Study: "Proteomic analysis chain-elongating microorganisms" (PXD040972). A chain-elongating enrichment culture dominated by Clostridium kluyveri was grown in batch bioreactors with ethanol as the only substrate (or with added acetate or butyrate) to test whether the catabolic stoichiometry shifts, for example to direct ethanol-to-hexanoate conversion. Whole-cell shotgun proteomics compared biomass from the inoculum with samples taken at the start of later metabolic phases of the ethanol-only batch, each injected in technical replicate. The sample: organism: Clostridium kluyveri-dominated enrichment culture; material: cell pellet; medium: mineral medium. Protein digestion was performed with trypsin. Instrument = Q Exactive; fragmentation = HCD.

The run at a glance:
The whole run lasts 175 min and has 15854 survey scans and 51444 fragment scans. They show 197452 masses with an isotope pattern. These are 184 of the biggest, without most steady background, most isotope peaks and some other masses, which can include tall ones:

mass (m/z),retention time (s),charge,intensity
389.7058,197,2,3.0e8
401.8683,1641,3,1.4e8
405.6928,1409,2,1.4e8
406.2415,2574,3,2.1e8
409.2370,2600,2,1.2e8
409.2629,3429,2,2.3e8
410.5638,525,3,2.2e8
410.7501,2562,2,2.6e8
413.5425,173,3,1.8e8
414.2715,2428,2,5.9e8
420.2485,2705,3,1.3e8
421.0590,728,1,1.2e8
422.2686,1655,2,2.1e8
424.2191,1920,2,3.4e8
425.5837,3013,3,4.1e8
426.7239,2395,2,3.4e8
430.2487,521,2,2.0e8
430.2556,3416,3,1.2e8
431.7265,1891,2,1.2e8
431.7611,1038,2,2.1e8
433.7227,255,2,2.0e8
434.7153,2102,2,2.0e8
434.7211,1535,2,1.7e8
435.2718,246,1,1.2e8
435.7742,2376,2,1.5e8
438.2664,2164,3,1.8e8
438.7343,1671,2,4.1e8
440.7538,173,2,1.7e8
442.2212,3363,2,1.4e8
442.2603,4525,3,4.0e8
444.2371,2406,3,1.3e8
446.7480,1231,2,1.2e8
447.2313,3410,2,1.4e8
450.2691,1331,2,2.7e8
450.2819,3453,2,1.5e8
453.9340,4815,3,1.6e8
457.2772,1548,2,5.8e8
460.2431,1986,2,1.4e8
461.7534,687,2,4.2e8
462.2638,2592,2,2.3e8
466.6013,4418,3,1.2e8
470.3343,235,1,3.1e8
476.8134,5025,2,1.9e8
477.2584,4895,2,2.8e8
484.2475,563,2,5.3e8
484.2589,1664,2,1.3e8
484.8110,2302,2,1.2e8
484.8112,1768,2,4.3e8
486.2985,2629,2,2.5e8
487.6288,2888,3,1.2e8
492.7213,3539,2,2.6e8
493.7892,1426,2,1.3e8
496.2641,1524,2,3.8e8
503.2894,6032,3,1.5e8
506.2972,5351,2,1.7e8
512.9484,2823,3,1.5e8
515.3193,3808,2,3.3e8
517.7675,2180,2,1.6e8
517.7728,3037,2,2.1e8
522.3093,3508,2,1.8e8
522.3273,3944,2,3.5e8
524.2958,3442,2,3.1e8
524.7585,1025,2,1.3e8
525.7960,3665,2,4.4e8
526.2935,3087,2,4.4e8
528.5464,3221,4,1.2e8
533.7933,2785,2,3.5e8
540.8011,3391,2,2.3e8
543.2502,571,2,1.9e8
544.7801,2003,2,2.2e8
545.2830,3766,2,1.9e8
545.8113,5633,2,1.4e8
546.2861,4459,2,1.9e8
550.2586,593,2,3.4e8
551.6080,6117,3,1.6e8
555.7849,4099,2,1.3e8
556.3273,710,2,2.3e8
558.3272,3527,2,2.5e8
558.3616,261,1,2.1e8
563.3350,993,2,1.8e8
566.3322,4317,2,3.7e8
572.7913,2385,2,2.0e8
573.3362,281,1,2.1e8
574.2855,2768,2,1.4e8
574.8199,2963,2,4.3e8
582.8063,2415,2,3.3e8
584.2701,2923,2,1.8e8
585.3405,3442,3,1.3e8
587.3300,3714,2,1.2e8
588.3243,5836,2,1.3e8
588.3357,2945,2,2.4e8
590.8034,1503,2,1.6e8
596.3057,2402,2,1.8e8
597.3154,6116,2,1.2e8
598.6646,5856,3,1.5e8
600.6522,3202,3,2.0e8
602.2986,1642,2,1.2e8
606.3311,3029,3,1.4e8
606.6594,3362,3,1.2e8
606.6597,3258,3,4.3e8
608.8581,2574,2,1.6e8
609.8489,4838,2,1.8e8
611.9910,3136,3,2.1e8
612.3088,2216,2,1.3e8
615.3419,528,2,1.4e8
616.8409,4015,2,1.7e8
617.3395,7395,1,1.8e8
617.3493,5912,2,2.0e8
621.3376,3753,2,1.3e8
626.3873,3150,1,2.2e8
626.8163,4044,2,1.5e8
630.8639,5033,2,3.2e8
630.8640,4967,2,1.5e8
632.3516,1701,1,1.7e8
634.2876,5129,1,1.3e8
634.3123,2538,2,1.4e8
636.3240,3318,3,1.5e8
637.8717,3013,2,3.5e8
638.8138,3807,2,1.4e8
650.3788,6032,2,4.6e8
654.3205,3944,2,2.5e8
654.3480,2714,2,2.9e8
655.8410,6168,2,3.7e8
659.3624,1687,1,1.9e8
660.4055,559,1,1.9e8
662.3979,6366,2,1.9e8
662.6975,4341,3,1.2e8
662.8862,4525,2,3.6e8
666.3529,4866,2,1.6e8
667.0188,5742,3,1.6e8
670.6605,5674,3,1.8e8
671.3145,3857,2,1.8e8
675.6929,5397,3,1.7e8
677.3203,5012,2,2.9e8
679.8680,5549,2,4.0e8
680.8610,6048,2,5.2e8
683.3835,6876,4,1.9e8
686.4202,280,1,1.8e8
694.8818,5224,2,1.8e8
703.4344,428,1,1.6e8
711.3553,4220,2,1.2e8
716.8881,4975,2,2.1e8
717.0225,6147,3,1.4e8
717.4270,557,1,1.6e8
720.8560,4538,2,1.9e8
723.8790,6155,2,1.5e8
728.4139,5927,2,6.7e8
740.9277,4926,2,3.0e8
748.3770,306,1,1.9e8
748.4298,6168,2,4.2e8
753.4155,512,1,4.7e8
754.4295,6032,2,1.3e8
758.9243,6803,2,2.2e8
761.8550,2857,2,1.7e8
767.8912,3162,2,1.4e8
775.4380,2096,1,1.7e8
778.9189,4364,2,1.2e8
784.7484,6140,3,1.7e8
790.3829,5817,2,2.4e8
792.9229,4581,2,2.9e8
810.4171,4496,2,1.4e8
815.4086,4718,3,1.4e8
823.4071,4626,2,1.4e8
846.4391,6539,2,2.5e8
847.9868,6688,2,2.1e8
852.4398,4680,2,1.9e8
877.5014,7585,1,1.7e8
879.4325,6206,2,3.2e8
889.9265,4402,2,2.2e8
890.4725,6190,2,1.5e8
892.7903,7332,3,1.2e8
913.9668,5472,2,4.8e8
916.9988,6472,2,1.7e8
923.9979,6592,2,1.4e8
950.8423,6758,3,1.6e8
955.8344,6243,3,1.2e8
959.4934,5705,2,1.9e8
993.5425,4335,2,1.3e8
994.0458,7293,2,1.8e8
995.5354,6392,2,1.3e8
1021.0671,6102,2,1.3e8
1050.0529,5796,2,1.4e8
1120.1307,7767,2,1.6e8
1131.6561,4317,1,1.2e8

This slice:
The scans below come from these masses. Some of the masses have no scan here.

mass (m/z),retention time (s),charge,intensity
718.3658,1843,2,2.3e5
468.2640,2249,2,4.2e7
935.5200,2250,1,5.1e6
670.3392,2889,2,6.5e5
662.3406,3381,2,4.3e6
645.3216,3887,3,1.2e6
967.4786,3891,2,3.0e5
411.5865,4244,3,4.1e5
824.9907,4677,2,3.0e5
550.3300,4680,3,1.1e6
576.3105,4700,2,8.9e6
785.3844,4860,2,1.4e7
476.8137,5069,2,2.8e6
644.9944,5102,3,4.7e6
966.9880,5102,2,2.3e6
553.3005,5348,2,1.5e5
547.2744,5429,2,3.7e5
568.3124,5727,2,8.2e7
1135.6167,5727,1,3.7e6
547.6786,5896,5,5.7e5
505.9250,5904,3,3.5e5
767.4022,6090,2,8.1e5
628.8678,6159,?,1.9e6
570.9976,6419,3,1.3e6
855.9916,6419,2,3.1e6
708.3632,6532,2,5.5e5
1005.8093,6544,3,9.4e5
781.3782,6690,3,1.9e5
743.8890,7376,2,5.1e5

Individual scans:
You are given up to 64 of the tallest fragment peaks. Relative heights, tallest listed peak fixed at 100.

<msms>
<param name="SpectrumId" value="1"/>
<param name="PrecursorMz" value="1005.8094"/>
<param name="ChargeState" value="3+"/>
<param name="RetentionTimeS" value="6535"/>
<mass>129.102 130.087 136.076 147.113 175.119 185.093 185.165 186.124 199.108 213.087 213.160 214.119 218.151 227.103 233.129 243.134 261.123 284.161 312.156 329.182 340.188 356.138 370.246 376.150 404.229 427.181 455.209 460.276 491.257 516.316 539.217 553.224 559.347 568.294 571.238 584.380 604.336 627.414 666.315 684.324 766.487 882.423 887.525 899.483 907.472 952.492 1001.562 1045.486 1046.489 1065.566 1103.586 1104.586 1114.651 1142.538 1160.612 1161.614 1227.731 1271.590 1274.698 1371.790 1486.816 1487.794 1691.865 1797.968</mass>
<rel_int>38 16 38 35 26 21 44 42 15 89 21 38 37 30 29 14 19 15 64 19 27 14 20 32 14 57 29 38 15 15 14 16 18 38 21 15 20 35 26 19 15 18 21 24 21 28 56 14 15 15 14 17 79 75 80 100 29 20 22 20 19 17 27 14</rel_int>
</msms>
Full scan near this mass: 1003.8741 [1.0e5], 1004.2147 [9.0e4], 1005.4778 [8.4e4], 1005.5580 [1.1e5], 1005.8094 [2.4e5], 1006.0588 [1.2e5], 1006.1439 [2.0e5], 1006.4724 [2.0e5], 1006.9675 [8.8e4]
Peptide call: MSHVLPELPYDYNALEPYYDEQTVK via the M+1 peak (prob. 85%); MSHVLPELPYDYN[Deamidated]ALEPYYDEQTVK (prob. 5%)
Assigned peaks (first sequence):
129.102,y1-H2O
130.087,y1-NH3
136.076,imm(Y)
147.113,y1
356.138,b3
455.209,b4
568.294,b5
604.336,y5
684.324,y11-NH3++
882.423,y7
907.472,b8
1045.486,y8
1046.489,y8 M+1
1142.538,y9
1271.590,y10

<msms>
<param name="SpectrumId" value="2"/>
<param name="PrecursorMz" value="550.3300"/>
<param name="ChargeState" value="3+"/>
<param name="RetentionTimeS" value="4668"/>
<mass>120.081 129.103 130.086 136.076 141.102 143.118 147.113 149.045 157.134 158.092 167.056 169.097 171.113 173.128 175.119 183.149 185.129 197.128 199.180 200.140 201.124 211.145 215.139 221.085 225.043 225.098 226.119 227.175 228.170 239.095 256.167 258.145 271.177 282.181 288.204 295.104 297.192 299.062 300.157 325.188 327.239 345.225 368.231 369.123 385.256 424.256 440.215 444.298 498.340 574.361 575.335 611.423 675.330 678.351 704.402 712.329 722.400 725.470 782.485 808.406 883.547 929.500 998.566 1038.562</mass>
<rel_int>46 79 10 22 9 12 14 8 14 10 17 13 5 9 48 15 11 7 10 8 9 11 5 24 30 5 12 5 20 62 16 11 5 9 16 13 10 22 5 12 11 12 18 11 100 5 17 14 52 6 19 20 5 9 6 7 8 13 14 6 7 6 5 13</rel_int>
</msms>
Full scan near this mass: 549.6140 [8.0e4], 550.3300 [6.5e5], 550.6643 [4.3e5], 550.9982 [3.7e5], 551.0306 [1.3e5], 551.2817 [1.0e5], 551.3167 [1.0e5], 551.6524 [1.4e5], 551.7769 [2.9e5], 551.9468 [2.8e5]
Peptide call: VKVPAGVDTGNIIPIR (prob. 98%)
Assigned peaks:
158.092,y1-NH3
175.119,y1
211.145,b2-NH3
226.119,int. PAG
228.170,b2
271.177,y2-NH3
288.204,y2
325.188,int. VPAG
327.239,b3
368.231,y3-NH3
385.256,y3
440.215,int. PAGVD
498.340,y4
611.423,y5
725.470,y6
782.485,y7
883.547,y8
998.566,y9
1038.562,b11

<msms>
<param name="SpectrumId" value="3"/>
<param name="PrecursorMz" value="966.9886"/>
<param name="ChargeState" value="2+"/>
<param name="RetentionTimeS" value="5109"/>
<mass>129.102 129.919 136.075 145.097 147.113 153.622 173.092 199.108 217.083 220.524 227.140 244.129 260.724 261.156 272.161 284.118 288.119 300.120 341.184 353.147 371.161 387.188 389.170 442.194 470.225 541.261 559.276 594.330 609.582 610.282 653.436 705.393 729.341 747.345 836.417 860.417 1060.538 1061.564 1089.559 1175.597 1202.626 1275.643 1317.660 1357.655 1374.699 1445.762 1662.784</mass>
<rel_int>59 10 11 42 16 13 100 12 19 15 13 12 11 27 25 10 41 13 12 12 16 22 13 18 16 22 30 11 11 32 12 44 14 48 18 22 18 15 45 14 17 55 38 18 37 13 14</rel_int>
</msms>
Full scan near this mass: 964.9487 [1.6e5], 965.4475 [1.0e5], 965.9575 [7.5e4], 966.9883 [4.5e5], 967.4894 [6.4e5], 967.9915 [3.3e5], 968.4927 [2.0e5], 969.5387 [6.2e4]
Peptide call: TAVSEAVTNSIIHGYENK (prob. 99%)
Assigned peaks:
129.102,y1-H2O
136.075,imm(Y)
145.097,a2
147.113,y1
173.092,b2
217.083,int. SE
244.129,y2-NH3
261.156,y2
272.161,b3
288.119,int. SEA
341.184,b4-H2O
387.188,int. AVSE
470.225,b5-H2O
541.261,b6-H2O
559.276,b6
610.282,y5
729.341,y6-H2O
747.345,y6
860.417,y7
1060.538,y9
1275.643,y11
1357.655,y12-NH3
1374.699,y12
1445.762,y13

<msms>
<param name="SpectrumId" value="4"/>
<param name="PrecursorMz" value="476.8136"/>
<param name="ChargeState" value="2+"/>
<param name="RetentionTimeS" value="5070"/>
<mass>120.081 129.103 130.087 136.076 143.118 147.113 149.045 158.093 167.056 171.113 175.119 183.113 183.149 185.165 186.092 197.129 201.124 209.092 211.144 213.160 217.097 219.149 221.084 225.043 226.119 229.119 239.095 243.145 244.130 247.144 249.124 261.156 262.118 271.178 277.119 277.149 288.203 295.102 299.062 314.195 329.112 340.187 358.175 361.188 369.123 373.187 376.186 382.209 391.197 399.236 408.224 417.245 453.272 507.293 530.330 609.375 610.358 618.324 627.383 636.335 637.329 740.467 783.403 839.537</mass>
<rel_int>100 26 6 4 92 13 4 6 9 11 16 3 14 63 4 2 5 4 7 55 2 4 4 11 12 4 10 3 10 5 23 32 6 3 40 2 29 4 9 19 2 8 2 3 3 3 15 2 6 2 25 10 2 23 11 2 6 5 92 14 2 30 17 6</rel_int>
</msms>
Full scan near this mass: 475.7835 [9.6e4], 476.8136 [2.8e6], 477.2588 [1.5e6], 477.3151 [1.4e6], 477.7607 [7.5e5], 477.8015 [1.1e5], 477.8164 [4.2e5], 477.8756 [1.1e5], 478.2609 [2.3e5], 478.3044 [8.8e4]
Peptide call: IVIPIELR (prob. 99%)
Assigned peaks:
158.093,y1-NH3
175.119,y1
185.165,a2
213.160,b2
271.178,y2-NH3
288.203,y2
314.195,y5++
340.187,int. PIE
399.236,y3-H2O
417.245,y3
453.272,int. IPIE
530.330,y4
609.375,y5-H2O
610.358,y5-NH3
627.383,y5
740.467,y6
839.537,y7

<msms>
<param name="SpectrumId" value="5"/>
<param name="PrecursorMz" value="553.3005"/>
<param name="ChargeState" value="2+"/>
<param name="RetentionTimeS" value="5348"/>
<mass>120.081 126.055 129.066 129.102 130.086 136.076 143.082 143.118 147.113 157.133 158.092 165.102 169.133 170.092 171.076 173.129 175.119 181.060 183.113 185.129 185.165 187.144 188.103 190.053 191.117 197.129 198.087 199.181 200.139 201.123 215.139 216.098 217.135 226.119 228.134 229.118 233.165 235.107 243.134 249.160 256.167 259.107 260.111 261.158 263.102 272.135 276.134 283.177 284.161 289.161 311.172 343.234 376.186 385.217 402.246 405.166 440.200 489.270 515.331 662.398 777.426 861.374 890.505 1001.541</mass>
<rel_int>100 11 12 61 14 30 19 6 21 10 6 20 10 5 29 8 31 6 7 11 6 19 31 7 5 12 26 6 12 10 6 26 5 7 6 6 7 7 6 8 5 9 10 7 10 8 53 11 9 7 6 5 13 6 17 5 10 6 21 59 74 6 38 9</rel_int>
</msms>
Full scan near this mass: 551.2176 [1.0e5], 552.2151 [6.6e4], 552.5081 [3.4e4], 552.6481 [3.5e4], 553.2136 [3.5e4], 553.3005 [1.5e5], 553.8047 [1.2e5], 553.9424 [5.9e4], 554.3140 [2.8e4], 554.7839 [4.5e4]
Peptide call: NTIDFLLNR (prob. 90%)
Assigned peaks:
120.081,imm(F)
158.092,y1-NH3
175.119,y1
187.144,int. TI-CO
188.103,a2
197.129,int. TI-H2O
198.087,b2-H2O
200.139,int. LN-CO
201.123,int. ID-CO
215.139,int. TI
216.098,b2
228.134,int. LN
229.118,int. ID
233.165,int. FL-CO
235.107,int. DF-CO
261.158,int. FL
263.102,int. DF
272.135,y2-NH3
289.161,y2
311.172,b3-H2O
376.186,int. IDF
385.217,y3-NH3
402.246,y3
489.270,int. IDFL
515.331,y4
662.398,y5
777.426,y6
890.505,y7

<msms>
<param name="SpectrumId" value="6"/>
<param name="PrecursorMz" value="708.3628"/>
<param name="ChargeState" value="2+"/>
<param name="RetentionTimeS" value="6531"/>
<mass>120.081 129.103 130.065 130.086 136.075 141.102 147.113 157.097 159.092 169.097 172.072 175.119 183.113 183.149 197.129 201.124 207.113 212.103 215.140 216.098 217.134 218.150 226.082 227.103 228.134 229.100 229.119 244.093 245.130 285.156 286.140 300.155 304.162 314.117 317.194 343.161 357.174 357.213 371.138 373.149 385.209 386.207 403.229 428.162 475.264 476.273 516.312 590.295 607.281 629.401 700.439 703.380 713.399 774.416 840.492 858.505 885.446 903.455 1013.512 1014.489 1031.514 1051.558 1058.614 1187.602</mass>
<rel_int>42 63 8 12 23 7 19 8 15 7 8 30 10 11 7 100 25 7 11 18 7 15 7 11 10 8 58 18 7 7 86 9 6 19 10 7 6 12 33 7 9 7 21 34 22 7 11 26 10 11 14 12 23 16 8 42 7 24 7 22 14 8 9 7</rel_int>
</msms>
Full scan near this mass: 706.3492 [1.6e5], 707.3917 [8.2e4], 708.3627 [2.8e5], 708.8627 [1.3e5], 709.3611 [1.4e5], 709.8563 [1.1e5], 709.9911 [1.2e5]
Peptide call: DLGVQEAIDAWAK (prob. 99%)
Assigned peaks:
129.103,y1-H2O
130.086,y1-NH3
147.113,y1
157.097,int. GV
159.092,imm(W)
201.124,a2
218.150,y2
228.134,int. VQ
229.119,b2
285.156,int. GVQ
286.140,b3
300.155,int. AID
357.174,int. VQE
357.213,a4
373.149,int. DAW
385.209,b4
475.264,y4
590.295,y5
703.380,y6
774.416,y7
885.446,y8-H2O
903.455,y8
1013.512,y9-H2O
1014.489,y9-NH3
1031.514,y9
1187.602,y11

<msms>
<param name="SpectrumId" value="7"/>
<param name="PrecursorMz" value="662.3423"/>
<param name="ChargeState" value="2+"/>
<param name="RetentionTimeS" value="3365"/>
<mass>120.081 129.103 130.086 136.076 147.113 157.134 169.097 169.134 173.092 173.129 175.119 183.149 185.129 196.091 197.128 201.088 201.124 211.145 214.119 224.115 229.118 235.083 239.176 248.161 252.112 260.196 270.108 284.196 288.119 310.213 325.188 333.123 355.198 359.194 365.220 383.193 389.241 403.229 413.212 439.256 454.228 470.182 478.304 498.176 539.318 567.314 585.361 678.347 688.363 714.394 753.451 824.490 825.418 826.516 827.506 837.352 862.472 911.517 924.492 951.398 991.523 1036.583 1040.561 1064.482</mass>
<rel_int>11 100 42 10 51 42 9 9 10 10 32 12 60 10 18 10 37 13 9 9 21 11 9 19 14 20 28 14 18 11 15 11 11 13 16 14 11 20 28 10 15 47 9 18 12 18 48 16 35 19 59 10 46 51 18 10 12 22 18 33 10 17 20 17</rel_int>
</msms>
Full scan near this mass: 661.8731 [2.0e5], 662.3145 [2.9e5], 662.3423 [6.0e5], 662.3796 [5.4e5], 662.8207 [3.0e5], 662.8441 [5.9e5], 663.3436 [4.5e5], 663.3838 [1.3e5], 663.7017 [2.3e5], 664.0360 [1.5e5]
Peptide call: MDNHPIENLLK (prob. 99%)
Assigned peaks:
129.103,y1-H2O
130.086,y1-NH3
147.113,y1
260.196,y2
333.123,a3
470.182,a4
498.176,b4
837.352,b7
951.398,b8
1064.482,b9

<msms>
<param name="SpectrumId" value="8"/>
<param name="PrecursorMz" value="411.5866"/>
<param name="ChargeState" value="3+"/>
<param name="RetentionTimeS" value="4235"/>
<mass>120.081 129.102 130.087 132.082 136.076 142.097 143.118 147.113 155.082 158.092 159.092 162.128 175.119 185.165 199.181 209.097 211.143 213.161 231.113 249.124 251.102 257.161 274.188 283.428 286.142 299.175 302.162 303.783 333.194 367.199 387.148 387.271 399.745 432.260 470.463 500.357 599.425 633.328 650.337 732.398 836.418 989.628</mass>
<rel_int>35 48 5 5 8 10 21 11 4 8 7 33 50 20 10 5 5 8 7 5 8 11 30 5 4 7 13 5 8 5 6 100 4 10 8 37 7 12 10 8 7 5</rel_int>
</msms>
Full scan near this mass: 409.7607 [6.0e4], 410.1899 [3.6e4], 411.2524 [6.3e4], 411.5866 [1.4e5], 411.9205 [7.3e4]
Peptide call: IKEFDVIIVR via the M+1 peak (prob. 98%)
Assigned peaks:
120.081,imm(F)
158.092,y1-NH3
175.119,y1
185.165,int. VI-CO
213.161,int. VI
257.161,y2-NH3
274.188,y2
387.271,y3
500.357,y4
599.425,y5
633.328,b5
732.398,b6

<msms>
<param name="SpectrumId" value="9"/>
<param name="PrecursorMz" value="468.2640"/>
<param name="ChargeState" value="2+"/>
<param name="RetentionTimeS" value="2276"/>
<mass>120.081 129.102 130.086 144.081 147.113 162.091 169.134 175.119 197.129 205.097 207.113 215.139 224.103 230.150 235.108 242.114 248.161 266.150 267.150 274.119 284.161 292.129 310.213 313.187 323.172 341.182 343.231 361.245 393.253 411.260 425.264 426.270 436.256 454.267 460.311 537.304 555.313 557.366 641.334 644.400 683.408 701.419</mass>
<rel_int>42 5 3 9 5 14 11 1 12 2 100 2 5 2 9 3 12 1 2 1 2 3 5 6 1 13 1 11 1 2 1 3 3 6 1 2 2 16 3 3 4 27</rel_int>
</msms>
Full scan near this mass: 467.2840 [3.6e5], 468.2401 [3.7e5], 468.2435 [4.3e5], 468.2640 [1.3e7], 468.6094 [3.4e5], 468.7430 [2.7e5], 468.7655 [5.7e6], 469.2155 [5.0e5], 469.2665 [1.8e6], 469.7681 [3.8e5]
Peptide call: SFGSPVITK (prob. 99%)
Assigned peaks:
120.081,imm(F)
129.102,y1-H2O
130.086,y1-NH3
147.113,y1
169.134,int. PV-CO
197.129,int. PV
205.097,int. FG
207.113,a2
215.139,int. IT
224.103,int. GSP-H2O
230.150,y2-H2O
235.108,b2
242.114,int. GSP
248.161,y2
266.150,int. SPV-H2O
274.119,b3-H2O
284.161,int. SPV
292.129,b3
310.213,int. PVI
341.182,int. GSPV
343.231,y3-H2O
361.245,y3
411.260,int. PVIT
460.311,y4
557.366,y5
644.400,y6
683.408,y7-H2O
701.419,y7

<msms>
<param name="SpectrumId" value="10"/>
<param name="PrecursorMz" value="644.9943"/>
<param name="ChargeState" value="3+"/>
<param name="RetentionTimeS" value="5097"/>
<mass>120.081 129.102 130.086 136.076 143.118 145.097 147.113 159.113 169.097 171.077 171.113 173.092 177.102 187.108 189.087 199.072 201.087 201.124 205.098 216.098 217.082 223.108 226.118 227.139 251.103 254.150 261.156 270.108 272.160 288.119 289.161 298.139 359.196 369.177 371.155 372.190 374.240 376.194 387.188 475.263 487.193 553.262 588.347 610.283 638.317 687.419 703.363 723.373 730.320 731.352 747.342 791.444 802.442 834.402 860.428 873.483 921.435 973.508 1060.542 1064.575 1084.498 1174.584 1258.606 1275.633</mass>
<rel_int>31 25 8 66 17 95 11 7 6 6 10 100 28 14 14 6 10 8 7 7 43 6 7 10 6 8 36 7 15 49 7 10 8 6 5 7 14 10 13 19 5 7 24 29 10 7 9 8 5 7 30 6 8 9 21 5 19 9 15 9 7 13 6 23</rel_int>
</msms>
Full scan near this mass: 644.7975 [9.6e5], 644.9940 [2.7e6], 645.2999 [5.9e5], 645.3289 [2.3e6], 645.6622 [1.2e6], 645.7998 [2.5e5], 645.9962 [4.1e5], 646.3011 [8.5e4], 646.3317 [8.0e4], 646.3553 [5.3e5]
The same neutral mass as scan 3, at another charge and at about the same time. Recurring here: scan 3's b3, y1, y2, y5, y6, y7, y9 and y11.
Peptide call: TAVSEAVTNSIIHGYENK (prob. 99%)
Assigned peaks:
129.102,y1-H2O
130.086,y1-NH3
136.076,imm(Y)
143.118,int. AV-CO
145.097,a2
147.113,y1
159.113,int. VS-CO
169.097,int. VS-H2O
171.113,int. AV
173.092,b2
187.108,int. VS
189.087,int. SE-CO
199.072,int. SE-H2O
201.087,int. EA
201.124,int. VT
216.098,int. TN
217.082,int. SE
254.150,b3-H2O
261.156,y2
270.108,int. SEA-H2O
272.160,b3
288.119,int. SEA
359.196,b4
372.190,y3-H2O
387.188,int. AVSE
487.193,int. HGYE
553.262,y4
610.283,y5
638.317,y11++
723.373,y13++
730.320,y6-NH3
747.342,y6
860.428,y7
973.508,y8
1060.542,y9
1174.584,y10
1258.606,y11-NH3
1275.633,y11

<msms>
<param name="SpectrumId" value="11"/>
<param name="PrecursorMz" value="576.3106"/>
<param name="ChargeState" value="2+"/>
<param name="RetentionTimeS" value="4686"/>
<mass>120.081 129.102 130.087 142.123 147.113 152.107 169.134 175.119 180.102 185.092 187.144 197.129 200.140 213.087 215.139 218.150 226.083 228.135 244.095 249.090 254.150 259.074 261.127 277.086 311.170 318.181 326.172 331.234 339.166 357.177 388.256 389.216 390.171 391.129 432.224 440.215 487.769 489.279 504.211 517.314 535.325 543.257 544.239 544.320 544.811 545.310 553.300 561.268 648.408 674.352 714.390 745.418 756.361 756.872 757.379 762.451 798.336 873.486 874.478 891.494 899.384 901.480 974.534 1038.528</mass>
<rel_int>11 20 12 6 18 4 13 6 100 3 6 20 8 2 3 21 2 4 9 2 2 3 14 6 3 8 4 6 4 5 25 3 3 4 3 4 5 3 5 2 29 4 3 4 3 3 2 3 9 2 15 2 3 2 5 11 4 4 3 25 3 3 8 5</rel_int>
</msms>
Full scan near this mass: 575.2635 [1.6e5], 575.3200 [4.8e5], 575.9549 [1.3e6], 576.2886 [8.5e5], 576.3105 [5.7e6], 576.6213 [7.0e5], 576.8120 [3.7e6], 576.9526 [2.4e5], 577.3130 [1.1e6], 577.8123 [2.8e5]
Peptide call: LM[Oxidation]ENIFGLAK (prob. 99%)
Assigned peaks:
120.081,imm(F)
129.102,y1-H2O
130.087,y1-NH3
147.113,y1
197.129,b2-CH4SO
200.140,y2-H2O
218.150,y2
261.127,b2
318.181,int. IFG
326.172,b3-CH4SO
331.234,y3
339.166,int. ENI-H2O
357.177,int. ENI
388.256,y4
389.216,int. FGLA
390.171,b3
391.129,int. M[Oxidation]EN
432.224,int. NIFG
440.215,b4-CH4SO
504.211,b4
535.325,y5
553.300,b5-CH4SO
648.408,y6
745.418,y7-NH3
762.451,y7
873.486,y8-H2O
891.494,y8
974.534,y9-CH4SO
1038.528,y9

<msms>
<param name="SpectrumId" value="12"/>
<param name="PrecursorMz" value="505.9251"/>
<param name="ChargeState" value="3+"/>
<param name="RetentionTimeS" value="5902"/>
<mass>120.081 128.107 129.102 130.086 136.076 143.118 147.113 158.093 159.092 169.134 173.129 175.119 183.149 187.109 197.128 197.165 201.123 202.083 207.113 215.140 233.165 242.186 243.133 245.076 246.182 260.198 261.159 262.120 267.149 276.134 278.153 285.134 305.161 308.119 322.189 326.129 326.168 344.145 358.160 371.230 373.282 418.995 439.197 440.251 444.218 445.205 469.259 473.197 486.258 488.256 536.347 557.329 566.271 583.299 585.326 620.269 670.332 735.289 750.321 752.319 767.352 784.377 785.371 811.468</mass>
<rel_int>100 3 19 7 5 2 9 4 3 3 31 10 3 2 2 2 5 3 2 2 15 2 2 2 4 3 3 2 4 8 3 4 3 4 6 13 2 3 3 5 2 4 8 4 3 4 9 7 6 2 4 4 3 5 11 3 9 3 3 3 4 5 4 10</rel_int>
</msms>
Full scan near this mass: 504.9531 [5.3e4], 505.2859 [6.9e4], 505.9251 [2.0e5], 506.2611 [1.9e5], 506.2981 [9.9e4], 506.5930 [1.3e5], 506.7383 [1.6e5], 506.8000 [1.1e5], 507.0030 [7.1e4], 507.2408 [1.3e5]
Peptide call: KLEDVFNSNFFR (prob. 99%)
Assigned peaks:
120.081,imm(F)
158.093,y1-NH3
175.119,y1
202.083,int. NS
215.140,int. LE-CO
242.186,b2
243.133,int. LE
245.076,int. ED
262.120,int. FN
305.161,y2-NH3
322.189,y2
344.145,int. EDV
358.160,int. LED
371.230,b3
469.259,y3
486.258,b4
557.329,a5
566.271,y4-NH3
583.299,y4
585.326,b5
670.332,y5
767.352,y6-NH3
784.377,y6

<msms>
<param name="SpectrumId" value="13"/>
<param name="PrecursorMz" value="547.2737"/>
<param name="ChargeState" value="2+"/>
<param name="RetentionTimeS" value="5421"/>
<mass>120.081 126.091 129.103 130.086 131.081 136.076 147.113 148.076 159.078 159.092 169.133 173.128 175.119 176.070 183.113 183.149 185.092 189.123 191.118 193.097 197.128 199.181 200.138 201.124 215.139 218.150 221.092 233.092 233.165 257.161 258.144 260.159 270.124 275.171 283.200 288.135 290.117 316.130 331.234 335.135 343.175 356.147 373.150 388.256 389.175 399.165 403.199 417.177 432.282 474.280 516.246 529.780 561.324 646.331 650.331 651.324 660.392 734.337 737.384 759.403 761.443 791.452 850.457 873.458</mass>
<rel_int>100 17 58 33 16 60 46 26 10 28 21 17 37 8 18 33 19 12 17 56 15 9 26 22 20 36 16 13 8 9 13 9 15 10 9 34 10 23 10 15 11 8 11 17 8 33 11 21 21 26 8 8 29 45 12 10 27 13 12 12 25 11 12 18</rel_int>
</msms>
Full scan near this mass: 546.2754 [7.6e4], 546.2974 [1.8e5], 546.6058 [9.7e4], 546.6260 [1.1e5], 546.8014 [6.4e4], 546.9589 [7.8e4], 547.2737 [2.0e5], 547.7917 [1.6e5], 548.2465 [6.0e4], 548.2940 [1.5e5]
Peptide call: GYNIGDIWR (prob. 98%)
Assigned peaks:
136.076,imm(Y)
159.092,imm(W)
175.119,y1
193.097,a2
221.092,b2
335.135,b3
474.280,y3
646.331,y5
873.458,y7

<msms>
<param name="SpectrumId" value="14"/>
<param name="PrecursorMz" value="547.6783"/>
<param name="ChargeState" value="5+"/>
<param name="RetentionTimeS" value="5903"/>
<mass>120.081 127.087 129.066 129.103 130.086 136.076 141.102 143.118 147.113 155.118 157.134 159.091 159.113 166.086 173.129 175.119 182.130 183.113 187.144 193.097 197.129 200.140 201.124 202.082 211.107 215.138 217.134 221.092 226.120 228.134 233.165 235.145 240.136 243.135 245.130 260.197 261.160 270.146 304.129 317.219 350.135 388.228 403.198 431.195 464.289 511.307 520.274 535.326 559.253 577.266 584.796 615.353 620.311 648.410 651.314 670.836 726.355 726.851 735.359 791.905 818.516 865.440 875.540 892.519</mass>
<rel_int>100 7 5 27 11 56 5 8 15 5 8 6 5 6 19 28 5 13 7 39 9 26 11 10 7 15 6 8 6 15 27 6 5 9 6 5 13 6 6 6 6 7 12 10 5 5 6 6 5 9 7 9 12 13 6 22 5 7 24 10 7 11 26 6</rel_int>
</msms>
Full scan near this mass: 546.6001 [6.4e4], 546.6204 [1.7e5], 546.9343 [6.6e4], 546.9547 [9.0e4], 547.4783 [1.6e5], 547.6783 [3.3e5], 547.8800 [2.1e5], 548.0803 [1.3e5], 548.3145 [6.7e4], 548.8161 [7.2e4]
Peptide call: EGYVQISNIFLETAENEREHAKR via the M+1 peak (prob. 95%)
Assigned peaks:
120.081,imm(F)
136.076,imm(Y)
175.119,y1
350.135,b3
431.195,b4-H2O
511.307,y4
520.274,y8++
559.253,b5-H2O
577.266,b5
584.796,y9++
620.311,y10++
670.836,y11++
726.355,y12-H2O++
726.851,y12-NH3++
735.359,y12++
791.905,y13++
865.440,y14++

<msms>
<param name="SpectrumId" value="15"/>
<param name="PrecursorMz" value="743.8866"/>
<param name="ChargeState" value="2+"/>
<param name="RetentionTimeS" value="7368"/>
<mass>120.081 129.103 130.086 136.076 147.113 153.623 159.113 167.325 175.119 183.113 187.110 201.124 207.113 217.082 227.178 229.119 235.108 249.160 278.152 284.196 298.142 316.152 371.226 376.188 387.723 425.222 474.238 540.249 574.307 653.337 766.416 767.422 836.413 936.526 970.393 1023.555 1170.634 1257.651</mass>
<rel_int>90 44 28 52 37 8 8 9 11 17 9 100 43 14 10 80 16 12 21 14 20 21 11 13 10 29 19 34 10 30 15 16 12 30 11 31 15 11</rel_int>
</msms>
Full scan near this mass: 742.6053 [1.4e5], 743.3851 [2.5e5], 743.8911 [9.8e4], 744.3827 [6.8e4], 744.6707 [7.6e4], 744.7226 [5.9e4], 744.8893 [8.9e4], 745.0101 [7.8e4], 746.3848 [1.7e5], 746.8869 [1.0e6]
Peptide call: VESFSGLLIDFMK via the M+1 peak (prob. 99%)
Assigned peaks:
120.081,imm(F)
129.103,y1-H2O
130.086,y1-NH3
147.113,y1
201.124,a2
207.113,int. SF-CO
217.082,int. ES
227.178,int. LL
229.119,b2
235.108,int. SF
278.152,y2
284.196,int. GLL
298.142,b3-H2O
316.152,b3
376.188,int. IDF
425.222,y3
540.249,y4
653.337,y5
766.416,y6
767.422,y6 M+1
936.526,y8
1023.555,y9
1170.634,y10
1257.651,y11

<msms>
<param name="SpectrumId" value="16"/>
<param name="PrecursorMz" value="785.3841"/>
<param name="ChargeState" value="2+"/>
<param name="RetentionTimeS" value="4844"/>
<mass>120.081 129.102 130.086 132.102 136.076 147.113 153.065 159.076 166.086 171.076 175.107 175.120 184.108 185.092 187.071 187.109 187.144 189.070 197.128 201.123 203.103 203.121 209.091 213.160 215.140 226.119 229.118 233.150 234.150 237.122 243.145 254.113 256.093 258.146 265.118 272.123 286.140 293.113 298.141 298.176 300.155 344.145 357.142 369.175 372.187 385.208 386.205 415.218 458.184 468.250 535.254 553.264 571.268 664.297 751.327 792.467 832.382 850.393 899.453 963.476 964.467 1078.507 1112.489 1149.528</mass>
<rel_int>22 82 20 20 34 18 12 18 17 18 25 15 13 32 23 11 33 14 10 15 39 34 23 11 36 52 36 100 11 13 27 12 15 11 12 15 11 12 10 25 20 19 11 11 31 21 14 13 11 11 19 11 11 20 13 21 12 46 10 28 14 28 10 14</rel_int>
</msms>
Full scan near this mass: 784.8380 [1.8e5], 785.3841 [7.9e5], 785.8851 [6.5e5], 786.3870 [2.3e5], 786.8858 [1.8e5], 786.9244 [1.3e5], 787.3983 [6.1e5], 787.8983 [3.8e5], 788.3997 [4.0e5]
Peptide call: NKEYESVLDASTTI (prob. 99%)
Assigned peaks:
132.102,y1
136.076,imm(Y)
215.140,y2-H2O
226.119,b2-NH3
233.150,y2
243.145,b2
300.155,int. LDA
372.187,b3
415.218,int. SVLD
535.254,b4
664.297,b5
751.327,b6
832.382,b7-H2O
850.393,b7
963.476,b8
1078.507,b9
1149.528,b10

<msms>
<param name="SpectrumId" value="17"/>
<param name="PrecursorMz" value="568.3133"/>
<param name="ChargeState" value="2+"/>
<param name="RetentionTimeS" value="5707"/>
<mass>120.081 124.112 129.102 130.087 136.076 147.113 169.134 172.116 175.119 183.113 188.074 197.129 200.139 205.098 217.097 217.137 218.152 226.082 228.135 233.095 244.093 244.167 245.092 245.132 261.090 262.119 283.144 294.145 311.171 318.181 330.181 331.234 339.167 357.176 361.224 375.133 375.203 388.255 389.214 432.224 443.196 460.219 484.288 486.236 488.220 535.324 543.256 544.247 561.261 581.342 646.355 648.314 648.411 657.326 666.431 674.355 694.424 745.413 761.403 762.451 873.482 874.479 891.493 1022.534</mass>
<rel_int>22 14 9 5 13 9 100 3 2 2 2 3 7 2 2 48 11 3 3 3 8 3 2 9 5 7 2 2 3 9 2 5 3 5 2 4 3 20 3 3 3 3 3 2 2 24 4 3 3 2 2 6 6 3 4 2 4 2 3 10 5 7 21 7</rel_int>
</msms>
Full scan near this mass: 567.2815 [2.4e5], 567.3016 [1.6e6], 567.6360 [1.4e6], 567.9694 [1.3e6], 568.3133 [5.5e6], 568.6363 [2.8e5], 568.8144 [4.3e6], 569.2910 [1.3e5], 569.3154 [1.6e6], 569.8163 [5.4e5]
Compared with scan 11, this peptide measures about 15.99 Da lighter. Shared peaks include scan 11's y1, y2, y3, y4, y5, y6, y7 and y8. Shifted by that mass: scan 11's b2 to 245.132, b4 to 488.220, y9 to 1022.534.
Peptide call: LMENIFGLAK (prob. 99%)
Assigned peaks:
120.081,imm(F)
129.102,y1-H2O
130.087,y1-NH3
147.113,y1
200.139,y2-H2O
205.098,int. FG
217.137,a2
218.152,y2
226.082,int. EN-H2O
228.135,int. NI
233.095,int. ME-CO
244.093,int. EN
245.132,b2
261.090,int. ME
318.181,int. IFG
331.234,y3
339.167,int. ENI-H2O
357.176,int. ENI
375.133,int. MEN
375.203,int. NIF
388.255,y4
432.224,int. NIFG
460.219,a4
488.220,b4
535.324,y5
648.411,y6
762.451,y7
873.482,y8-H2O
891.493,y8
1022.534,y9

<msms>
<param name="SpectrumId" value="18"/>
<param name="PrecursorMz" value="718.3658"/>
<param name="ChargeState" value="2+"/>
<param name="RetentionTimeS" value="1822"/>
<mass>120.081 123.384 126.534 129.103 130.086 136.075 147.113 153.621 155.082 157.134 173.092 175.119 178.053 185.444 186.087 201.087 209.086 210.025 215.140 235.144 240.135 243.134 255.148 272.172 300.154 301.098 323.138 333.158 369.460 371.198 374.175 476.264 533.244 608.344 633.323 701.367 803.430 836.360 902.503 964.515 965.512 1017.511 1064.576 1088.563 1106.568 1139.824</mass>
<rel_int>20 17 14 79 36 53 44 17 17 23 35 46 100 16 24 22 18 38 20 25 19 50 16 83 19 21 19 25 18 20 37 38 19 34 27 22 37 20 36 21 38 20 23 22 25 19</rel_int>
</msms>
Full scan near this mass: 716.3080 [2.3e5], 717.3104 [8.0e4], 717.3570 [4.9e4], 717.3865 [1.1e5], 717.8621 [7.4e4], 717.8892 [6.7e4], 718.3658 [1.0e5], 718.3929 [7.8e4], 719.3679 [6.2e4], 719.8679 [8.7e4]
Peptide call: AEQGFVGIEDNKK via the M+1 peak (prob. 99%)
Assigned peaks:
120.081,imm(F)
129.103,y1-H2O
130.086,y1-NH3
147.113,y1
173.092,a2
201.087,b2
300.154,int. GIE
333.158,int. QGF
533.244,b5
633.323,y5
803.430,y7
902.503,y8
1088.563,y10-H2O
1106.568,y10

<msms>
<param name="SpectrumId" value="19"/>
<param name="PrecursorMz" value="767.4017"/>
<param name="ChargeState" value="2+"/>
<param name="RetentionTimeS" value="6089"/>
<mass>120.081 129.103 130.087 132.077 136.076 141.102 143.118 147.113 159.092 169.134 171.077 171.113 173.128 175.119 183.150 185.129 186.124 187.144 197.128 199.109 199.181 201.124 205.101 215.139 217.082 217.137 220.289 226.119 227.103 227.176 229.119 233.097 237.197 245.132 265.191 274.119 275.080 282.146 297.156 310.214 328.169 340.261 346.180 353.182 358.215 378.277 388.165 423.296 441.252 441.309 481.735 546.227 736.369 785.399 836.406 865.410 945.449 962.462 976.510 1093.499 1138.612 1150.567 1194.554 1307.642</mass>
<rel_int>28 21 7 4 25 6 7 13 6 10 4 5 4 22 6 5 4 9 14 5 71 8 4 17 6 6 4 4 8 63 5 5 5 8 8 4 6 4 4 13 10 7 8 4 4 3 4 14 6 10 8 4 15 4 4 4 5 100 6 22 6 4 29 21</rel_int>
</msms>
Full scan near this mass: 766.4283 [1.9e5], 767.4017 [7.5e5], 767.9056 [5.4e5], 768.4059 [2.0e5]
Peptide call: LILTMPETMSIER (prob. 99%)
Assigned peaks:
173.128,int. SI-CO
175.119,y1
187.144,int. LT-CO
197.128,int. LT-H2O
199.109,int. PE-CO
199.181,a2
201.124,int. SI
205.101,int. TM-CO
215.139,int. LT
227.103,int. PE
227.176,b2
233.097,int. TM
328.169,int. LTM-H2O
340.261,b3
346.180,int. LTM
423.296,b4-H2O
441.309,b4
481.735,y8++
546.227,int. PETMS
736.369,y6
865.410,y7
945.449,y8-NH3
962.462,y8
1093.499,y9
1194.554,y10
1307.642,y11

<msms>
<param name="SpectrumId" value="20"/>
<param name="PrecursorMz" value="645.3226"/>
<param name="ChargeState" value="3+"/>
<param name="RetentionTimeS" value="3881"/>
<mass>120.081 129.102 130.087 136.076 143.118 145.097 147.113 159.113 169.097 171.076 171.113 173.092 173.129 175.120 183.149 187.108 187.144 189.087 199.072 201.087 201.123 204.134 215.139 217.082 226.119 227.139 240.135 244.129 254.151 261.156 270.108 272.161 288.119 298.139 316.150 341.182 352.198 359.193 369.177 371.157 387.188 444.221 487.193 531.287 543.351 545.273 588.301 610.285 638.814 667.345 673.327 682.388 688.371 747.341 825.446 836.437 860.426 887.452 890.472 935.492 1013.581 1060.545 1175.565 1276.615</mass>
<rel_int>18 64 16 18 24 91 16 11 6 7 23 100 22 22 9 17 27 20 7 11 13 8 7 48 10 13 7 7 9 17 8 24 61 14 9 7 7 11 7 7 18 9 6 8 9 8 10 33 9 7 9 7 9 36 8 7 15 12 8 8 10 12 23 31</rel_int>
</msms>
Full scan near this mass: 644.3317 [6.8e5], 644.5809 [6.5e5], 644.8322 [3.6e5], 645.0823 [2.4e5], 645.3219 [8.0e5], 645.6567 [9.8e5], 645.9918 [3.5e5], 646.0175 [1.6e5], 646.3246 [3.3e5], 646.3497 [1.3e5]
Against scan 3, this peptide measures about 0.98 Da heavier. Recurring here: scan 3's b2, b3, y1, y2, y5, y6, y7 and y9. Moved by the same mass: that scan's y11 to 1276.615.
Peptide call: TAVSEAVTN[Deamidated]SIIHGYENK (prob. 99%)
Assigned peaks:
129.102,y1-H2O
130.087,y1-NH3
136.076,imm(Y)
143.118,int. AV-CO
145.097,a2
147.113,y1
159.113,int. VS-CO
169.097,int. VS-H2O
171.113,int. AV
173.092,b2
173.129,int. VT-CO
187.108,int. VS
189.087,int. SE-CO
199.072,int. SE-H2O
201.087,int. EA
201.123,int. VT
217.082,int. SE
244.129,y2-NH3
254.151,b3-H2O
261.156,y2
270.108,int. SEA-H2O
272.161,b3
288.119,int. SEA
298.139,int. VSE-H2O
316.150,int. VSE
341.182,b4-H2O
359.193,b4
387.188,int. AVSE
487.193,int. HGYE
610.285,y5
638.814,y11++
747.341,y6
860.426,y7
1060.545,y9
1175.565,y10
1276.615,y11

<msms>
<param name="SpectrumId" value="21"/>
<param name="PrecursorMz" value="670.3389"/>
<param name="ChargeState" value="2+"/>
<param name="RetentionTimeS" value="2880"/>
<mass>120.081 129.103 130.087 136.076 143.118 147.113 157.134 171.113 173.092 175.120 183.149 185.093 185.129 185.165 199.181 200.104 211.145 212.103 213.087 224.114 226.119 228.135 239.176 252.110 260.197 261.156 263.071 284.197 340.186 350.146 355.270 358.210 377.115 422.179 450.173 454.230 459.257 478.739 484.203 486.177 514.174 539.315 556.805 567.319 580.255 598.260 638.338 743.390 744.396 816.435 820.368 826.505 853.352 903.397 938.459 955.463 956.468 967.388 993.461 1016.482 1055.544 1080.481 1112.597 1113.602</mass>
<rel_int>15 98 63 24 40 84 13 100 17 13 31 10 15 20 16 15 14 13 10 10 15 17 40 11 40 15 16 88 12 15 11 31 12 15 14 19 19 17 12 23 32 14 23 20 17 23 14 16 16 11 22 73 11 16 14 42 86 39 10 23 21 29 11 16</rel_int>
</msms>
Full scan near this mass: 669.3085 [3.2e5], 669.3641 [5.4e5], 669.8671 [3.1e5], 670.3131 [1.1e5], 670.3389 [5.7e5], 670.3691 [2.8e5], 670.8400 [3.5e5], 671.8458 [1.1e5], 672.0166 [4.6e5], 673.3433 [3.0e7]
Relative to scan 7, this peptide measures about 15.99 Da heavier. The peaks in common include scan 7's y1 and y2. Shifted by that mass: scan 7's b4 to 514.174, b7 to 853.352, b8 to 967.388, b9 to 1080.481.
Peptide call: M[Oxidation]DNHPIENLLK (prob. 99%)
Assigned peaks:
129.103,y1-H2O
130.087,y1-NH3
147.113,y1
260.197,y2
263.071,b2
340.186,int. PIE
355.270,y3-H2O
377.115,b3
450.173,b4-CH4SO
454.230,int. PIEN
484.203,b8++
486.177,a4
514.174,b4
567.319,int. PIENL
638.338,precursor-CH4SO++
826.505,y7
853.352,b7
903.397,b8-CH4SO
967.388,b8
1016.482,b9-CH4SO
1080.481,b9

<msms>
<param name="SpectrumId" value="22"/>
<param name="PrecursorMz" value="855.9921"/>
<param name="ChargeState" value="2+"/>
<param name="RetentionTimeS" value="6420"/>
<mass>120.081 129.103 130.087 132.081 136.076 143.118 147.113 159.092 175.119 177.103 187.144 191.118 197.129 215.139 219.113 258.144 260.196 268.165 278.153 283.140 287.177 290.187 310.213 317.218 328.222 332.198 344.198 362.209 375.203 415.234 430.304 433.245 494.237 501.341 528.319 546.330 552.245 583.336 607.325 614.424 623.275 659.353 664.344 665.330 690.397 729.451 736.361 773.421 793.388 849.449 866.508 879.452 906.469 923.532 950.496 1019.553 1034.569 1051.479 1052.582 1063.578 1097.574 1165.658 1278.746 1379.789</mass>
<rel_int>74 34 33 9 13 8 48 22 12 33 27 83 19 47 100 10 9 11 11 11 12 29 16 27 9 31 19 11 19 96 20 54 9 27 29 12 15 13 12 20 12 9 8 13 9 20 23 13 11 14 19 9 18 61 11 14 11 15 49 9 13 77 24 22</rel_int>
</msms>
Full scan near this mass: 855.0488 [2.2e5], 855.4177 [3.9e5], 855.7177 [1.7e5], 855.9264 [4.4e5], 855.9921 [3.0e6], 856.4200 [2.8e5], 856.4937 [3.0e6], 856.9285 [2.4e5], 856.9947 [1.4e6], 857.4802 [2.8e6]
Peptide call: AFITILEGHDIALGIK (prob. 99%)
Assigned peaks:
120.081,imm(F)
129.103,y1-H2O
130.087,y1-NH3
147.113,y1
187.144,int. IT-CO
191.118,a2
197.129,int. IT-H2O
215.139,int. IT
219.113,b2
260.196,y2
310.213,int. ITI-H2O
317.218,y3
328.222,int. ITI
332.198,b3
344.198,int. FIT-H2O
362.209,int. FIT
415.234,b4-H2O
430.304,y4
433.245,b4
501.341,y5
528.319,b5-H2O
546.330,b5
583.336,y11++
614.424,y6
690.397,y13++
729.451,y7
866.508,y8
923.532,y9
1034.569,y10-H2O
1052.582,y10
1097.574,b10
1165.658,y11
1278.746,y12
1379.789,y13

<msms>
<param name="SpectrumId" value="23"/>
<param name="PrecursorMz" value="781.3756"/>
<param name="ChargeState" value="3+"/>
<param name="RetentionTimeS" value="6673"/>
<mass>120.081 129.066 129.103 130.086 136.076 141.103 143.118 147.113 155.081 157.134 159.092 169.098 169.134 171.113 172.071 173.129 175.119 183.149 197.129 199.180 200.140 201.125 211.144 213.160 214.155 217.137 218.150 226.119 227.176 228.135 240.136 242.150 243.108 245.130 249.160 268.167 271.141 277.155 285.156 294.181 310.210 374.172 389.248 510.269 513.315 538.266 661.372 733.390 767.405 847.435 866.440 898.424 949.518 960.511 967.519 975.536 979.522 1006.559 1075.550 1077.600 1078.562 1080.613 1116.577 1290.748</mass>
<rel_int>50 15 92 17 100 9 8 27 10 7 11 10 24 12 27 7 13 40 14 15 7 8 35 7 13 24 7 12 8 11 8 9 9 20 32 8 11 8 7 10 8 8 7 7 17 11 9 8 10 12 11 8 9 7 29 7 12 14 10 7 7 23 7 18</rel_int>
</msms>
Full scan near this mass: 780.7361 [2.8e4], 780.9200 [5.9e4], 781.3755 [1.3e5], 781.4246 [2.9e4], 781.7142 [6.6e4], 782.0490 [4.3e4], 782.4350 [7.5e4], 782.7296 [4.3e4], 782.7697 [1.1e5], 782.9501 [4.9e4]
Peptide call: YLGNVYLC[Carbamidomethyl]DAGHLEVQYTAR (prob. 85%); something else (prob. 15%)
Assigned peaks:
136.076,imm(Y)
175.119,y1
249.160,a2
277.155,b2
510.269,y4
866.440,y7
898.424,y15++
979.522,y8
1116.577,y9

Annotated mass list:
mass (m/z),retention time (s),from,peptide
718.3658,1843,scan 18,AEQGFVGIEDNKK via the M+1 peak
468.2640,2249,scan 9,SFGSPVITK
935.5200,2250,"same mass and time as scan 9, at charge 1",SFGSPVITK
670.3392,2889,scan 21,M[Oxidation]DNHPIENLLK
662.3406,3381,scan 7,MDNHPIENLLK
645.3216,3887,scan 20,TAVSEAVTN[Deamidated]SIIHGYENK
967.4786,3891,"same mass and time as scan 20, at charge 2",TAVSEAVTN[Deamidated]SIIHGYENK
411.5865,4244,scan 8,IKEFDVIIVR via the M+1 peak
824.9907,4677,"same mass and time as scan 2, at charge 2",VKVPAGVDTGNIIPIR
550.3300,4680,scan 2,VKVPAGVDTGNIIPIR
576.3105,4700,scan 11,LM[Oxidation]ENIFGLAK
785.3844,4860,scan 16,NKEYESVLDASTTI
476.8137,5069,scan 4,IVIPIELR
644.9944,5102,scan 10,TAVSEAVTNSIIHGYENK
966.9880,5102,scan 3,TAVSEAVTNSIIHGYENK
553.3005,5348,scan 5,NTIDFLLNR
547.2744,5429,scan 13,GYNIGDIWR
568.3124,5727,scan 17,LMENIFGLAK
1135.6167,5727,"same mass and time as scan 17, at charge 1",LMENIFGLAK
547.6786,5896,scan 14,EGYVQISNIFLETAENEREHAKR via the M+1 peak
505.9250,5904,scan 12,KLEDVFNSNFFR
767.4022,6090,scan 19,LILTMPETMSIER
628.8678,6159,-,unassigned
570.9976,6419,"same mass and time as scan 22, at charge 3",AFITILEGHDIALGIK
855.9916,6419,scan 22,AFITILEGHDIALGIK
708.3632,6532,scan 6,DLGVQEAIDAWAK
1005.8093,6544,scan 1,MSHVLPELPYDYNALEPYYDEQTVK via the M+1 peak
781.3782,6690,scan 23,YLGNVYLC[Carbamidomethyl]DAGHLEVQYTAR
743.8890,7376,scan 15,VESFSGLLIDFMK via the M+1 peak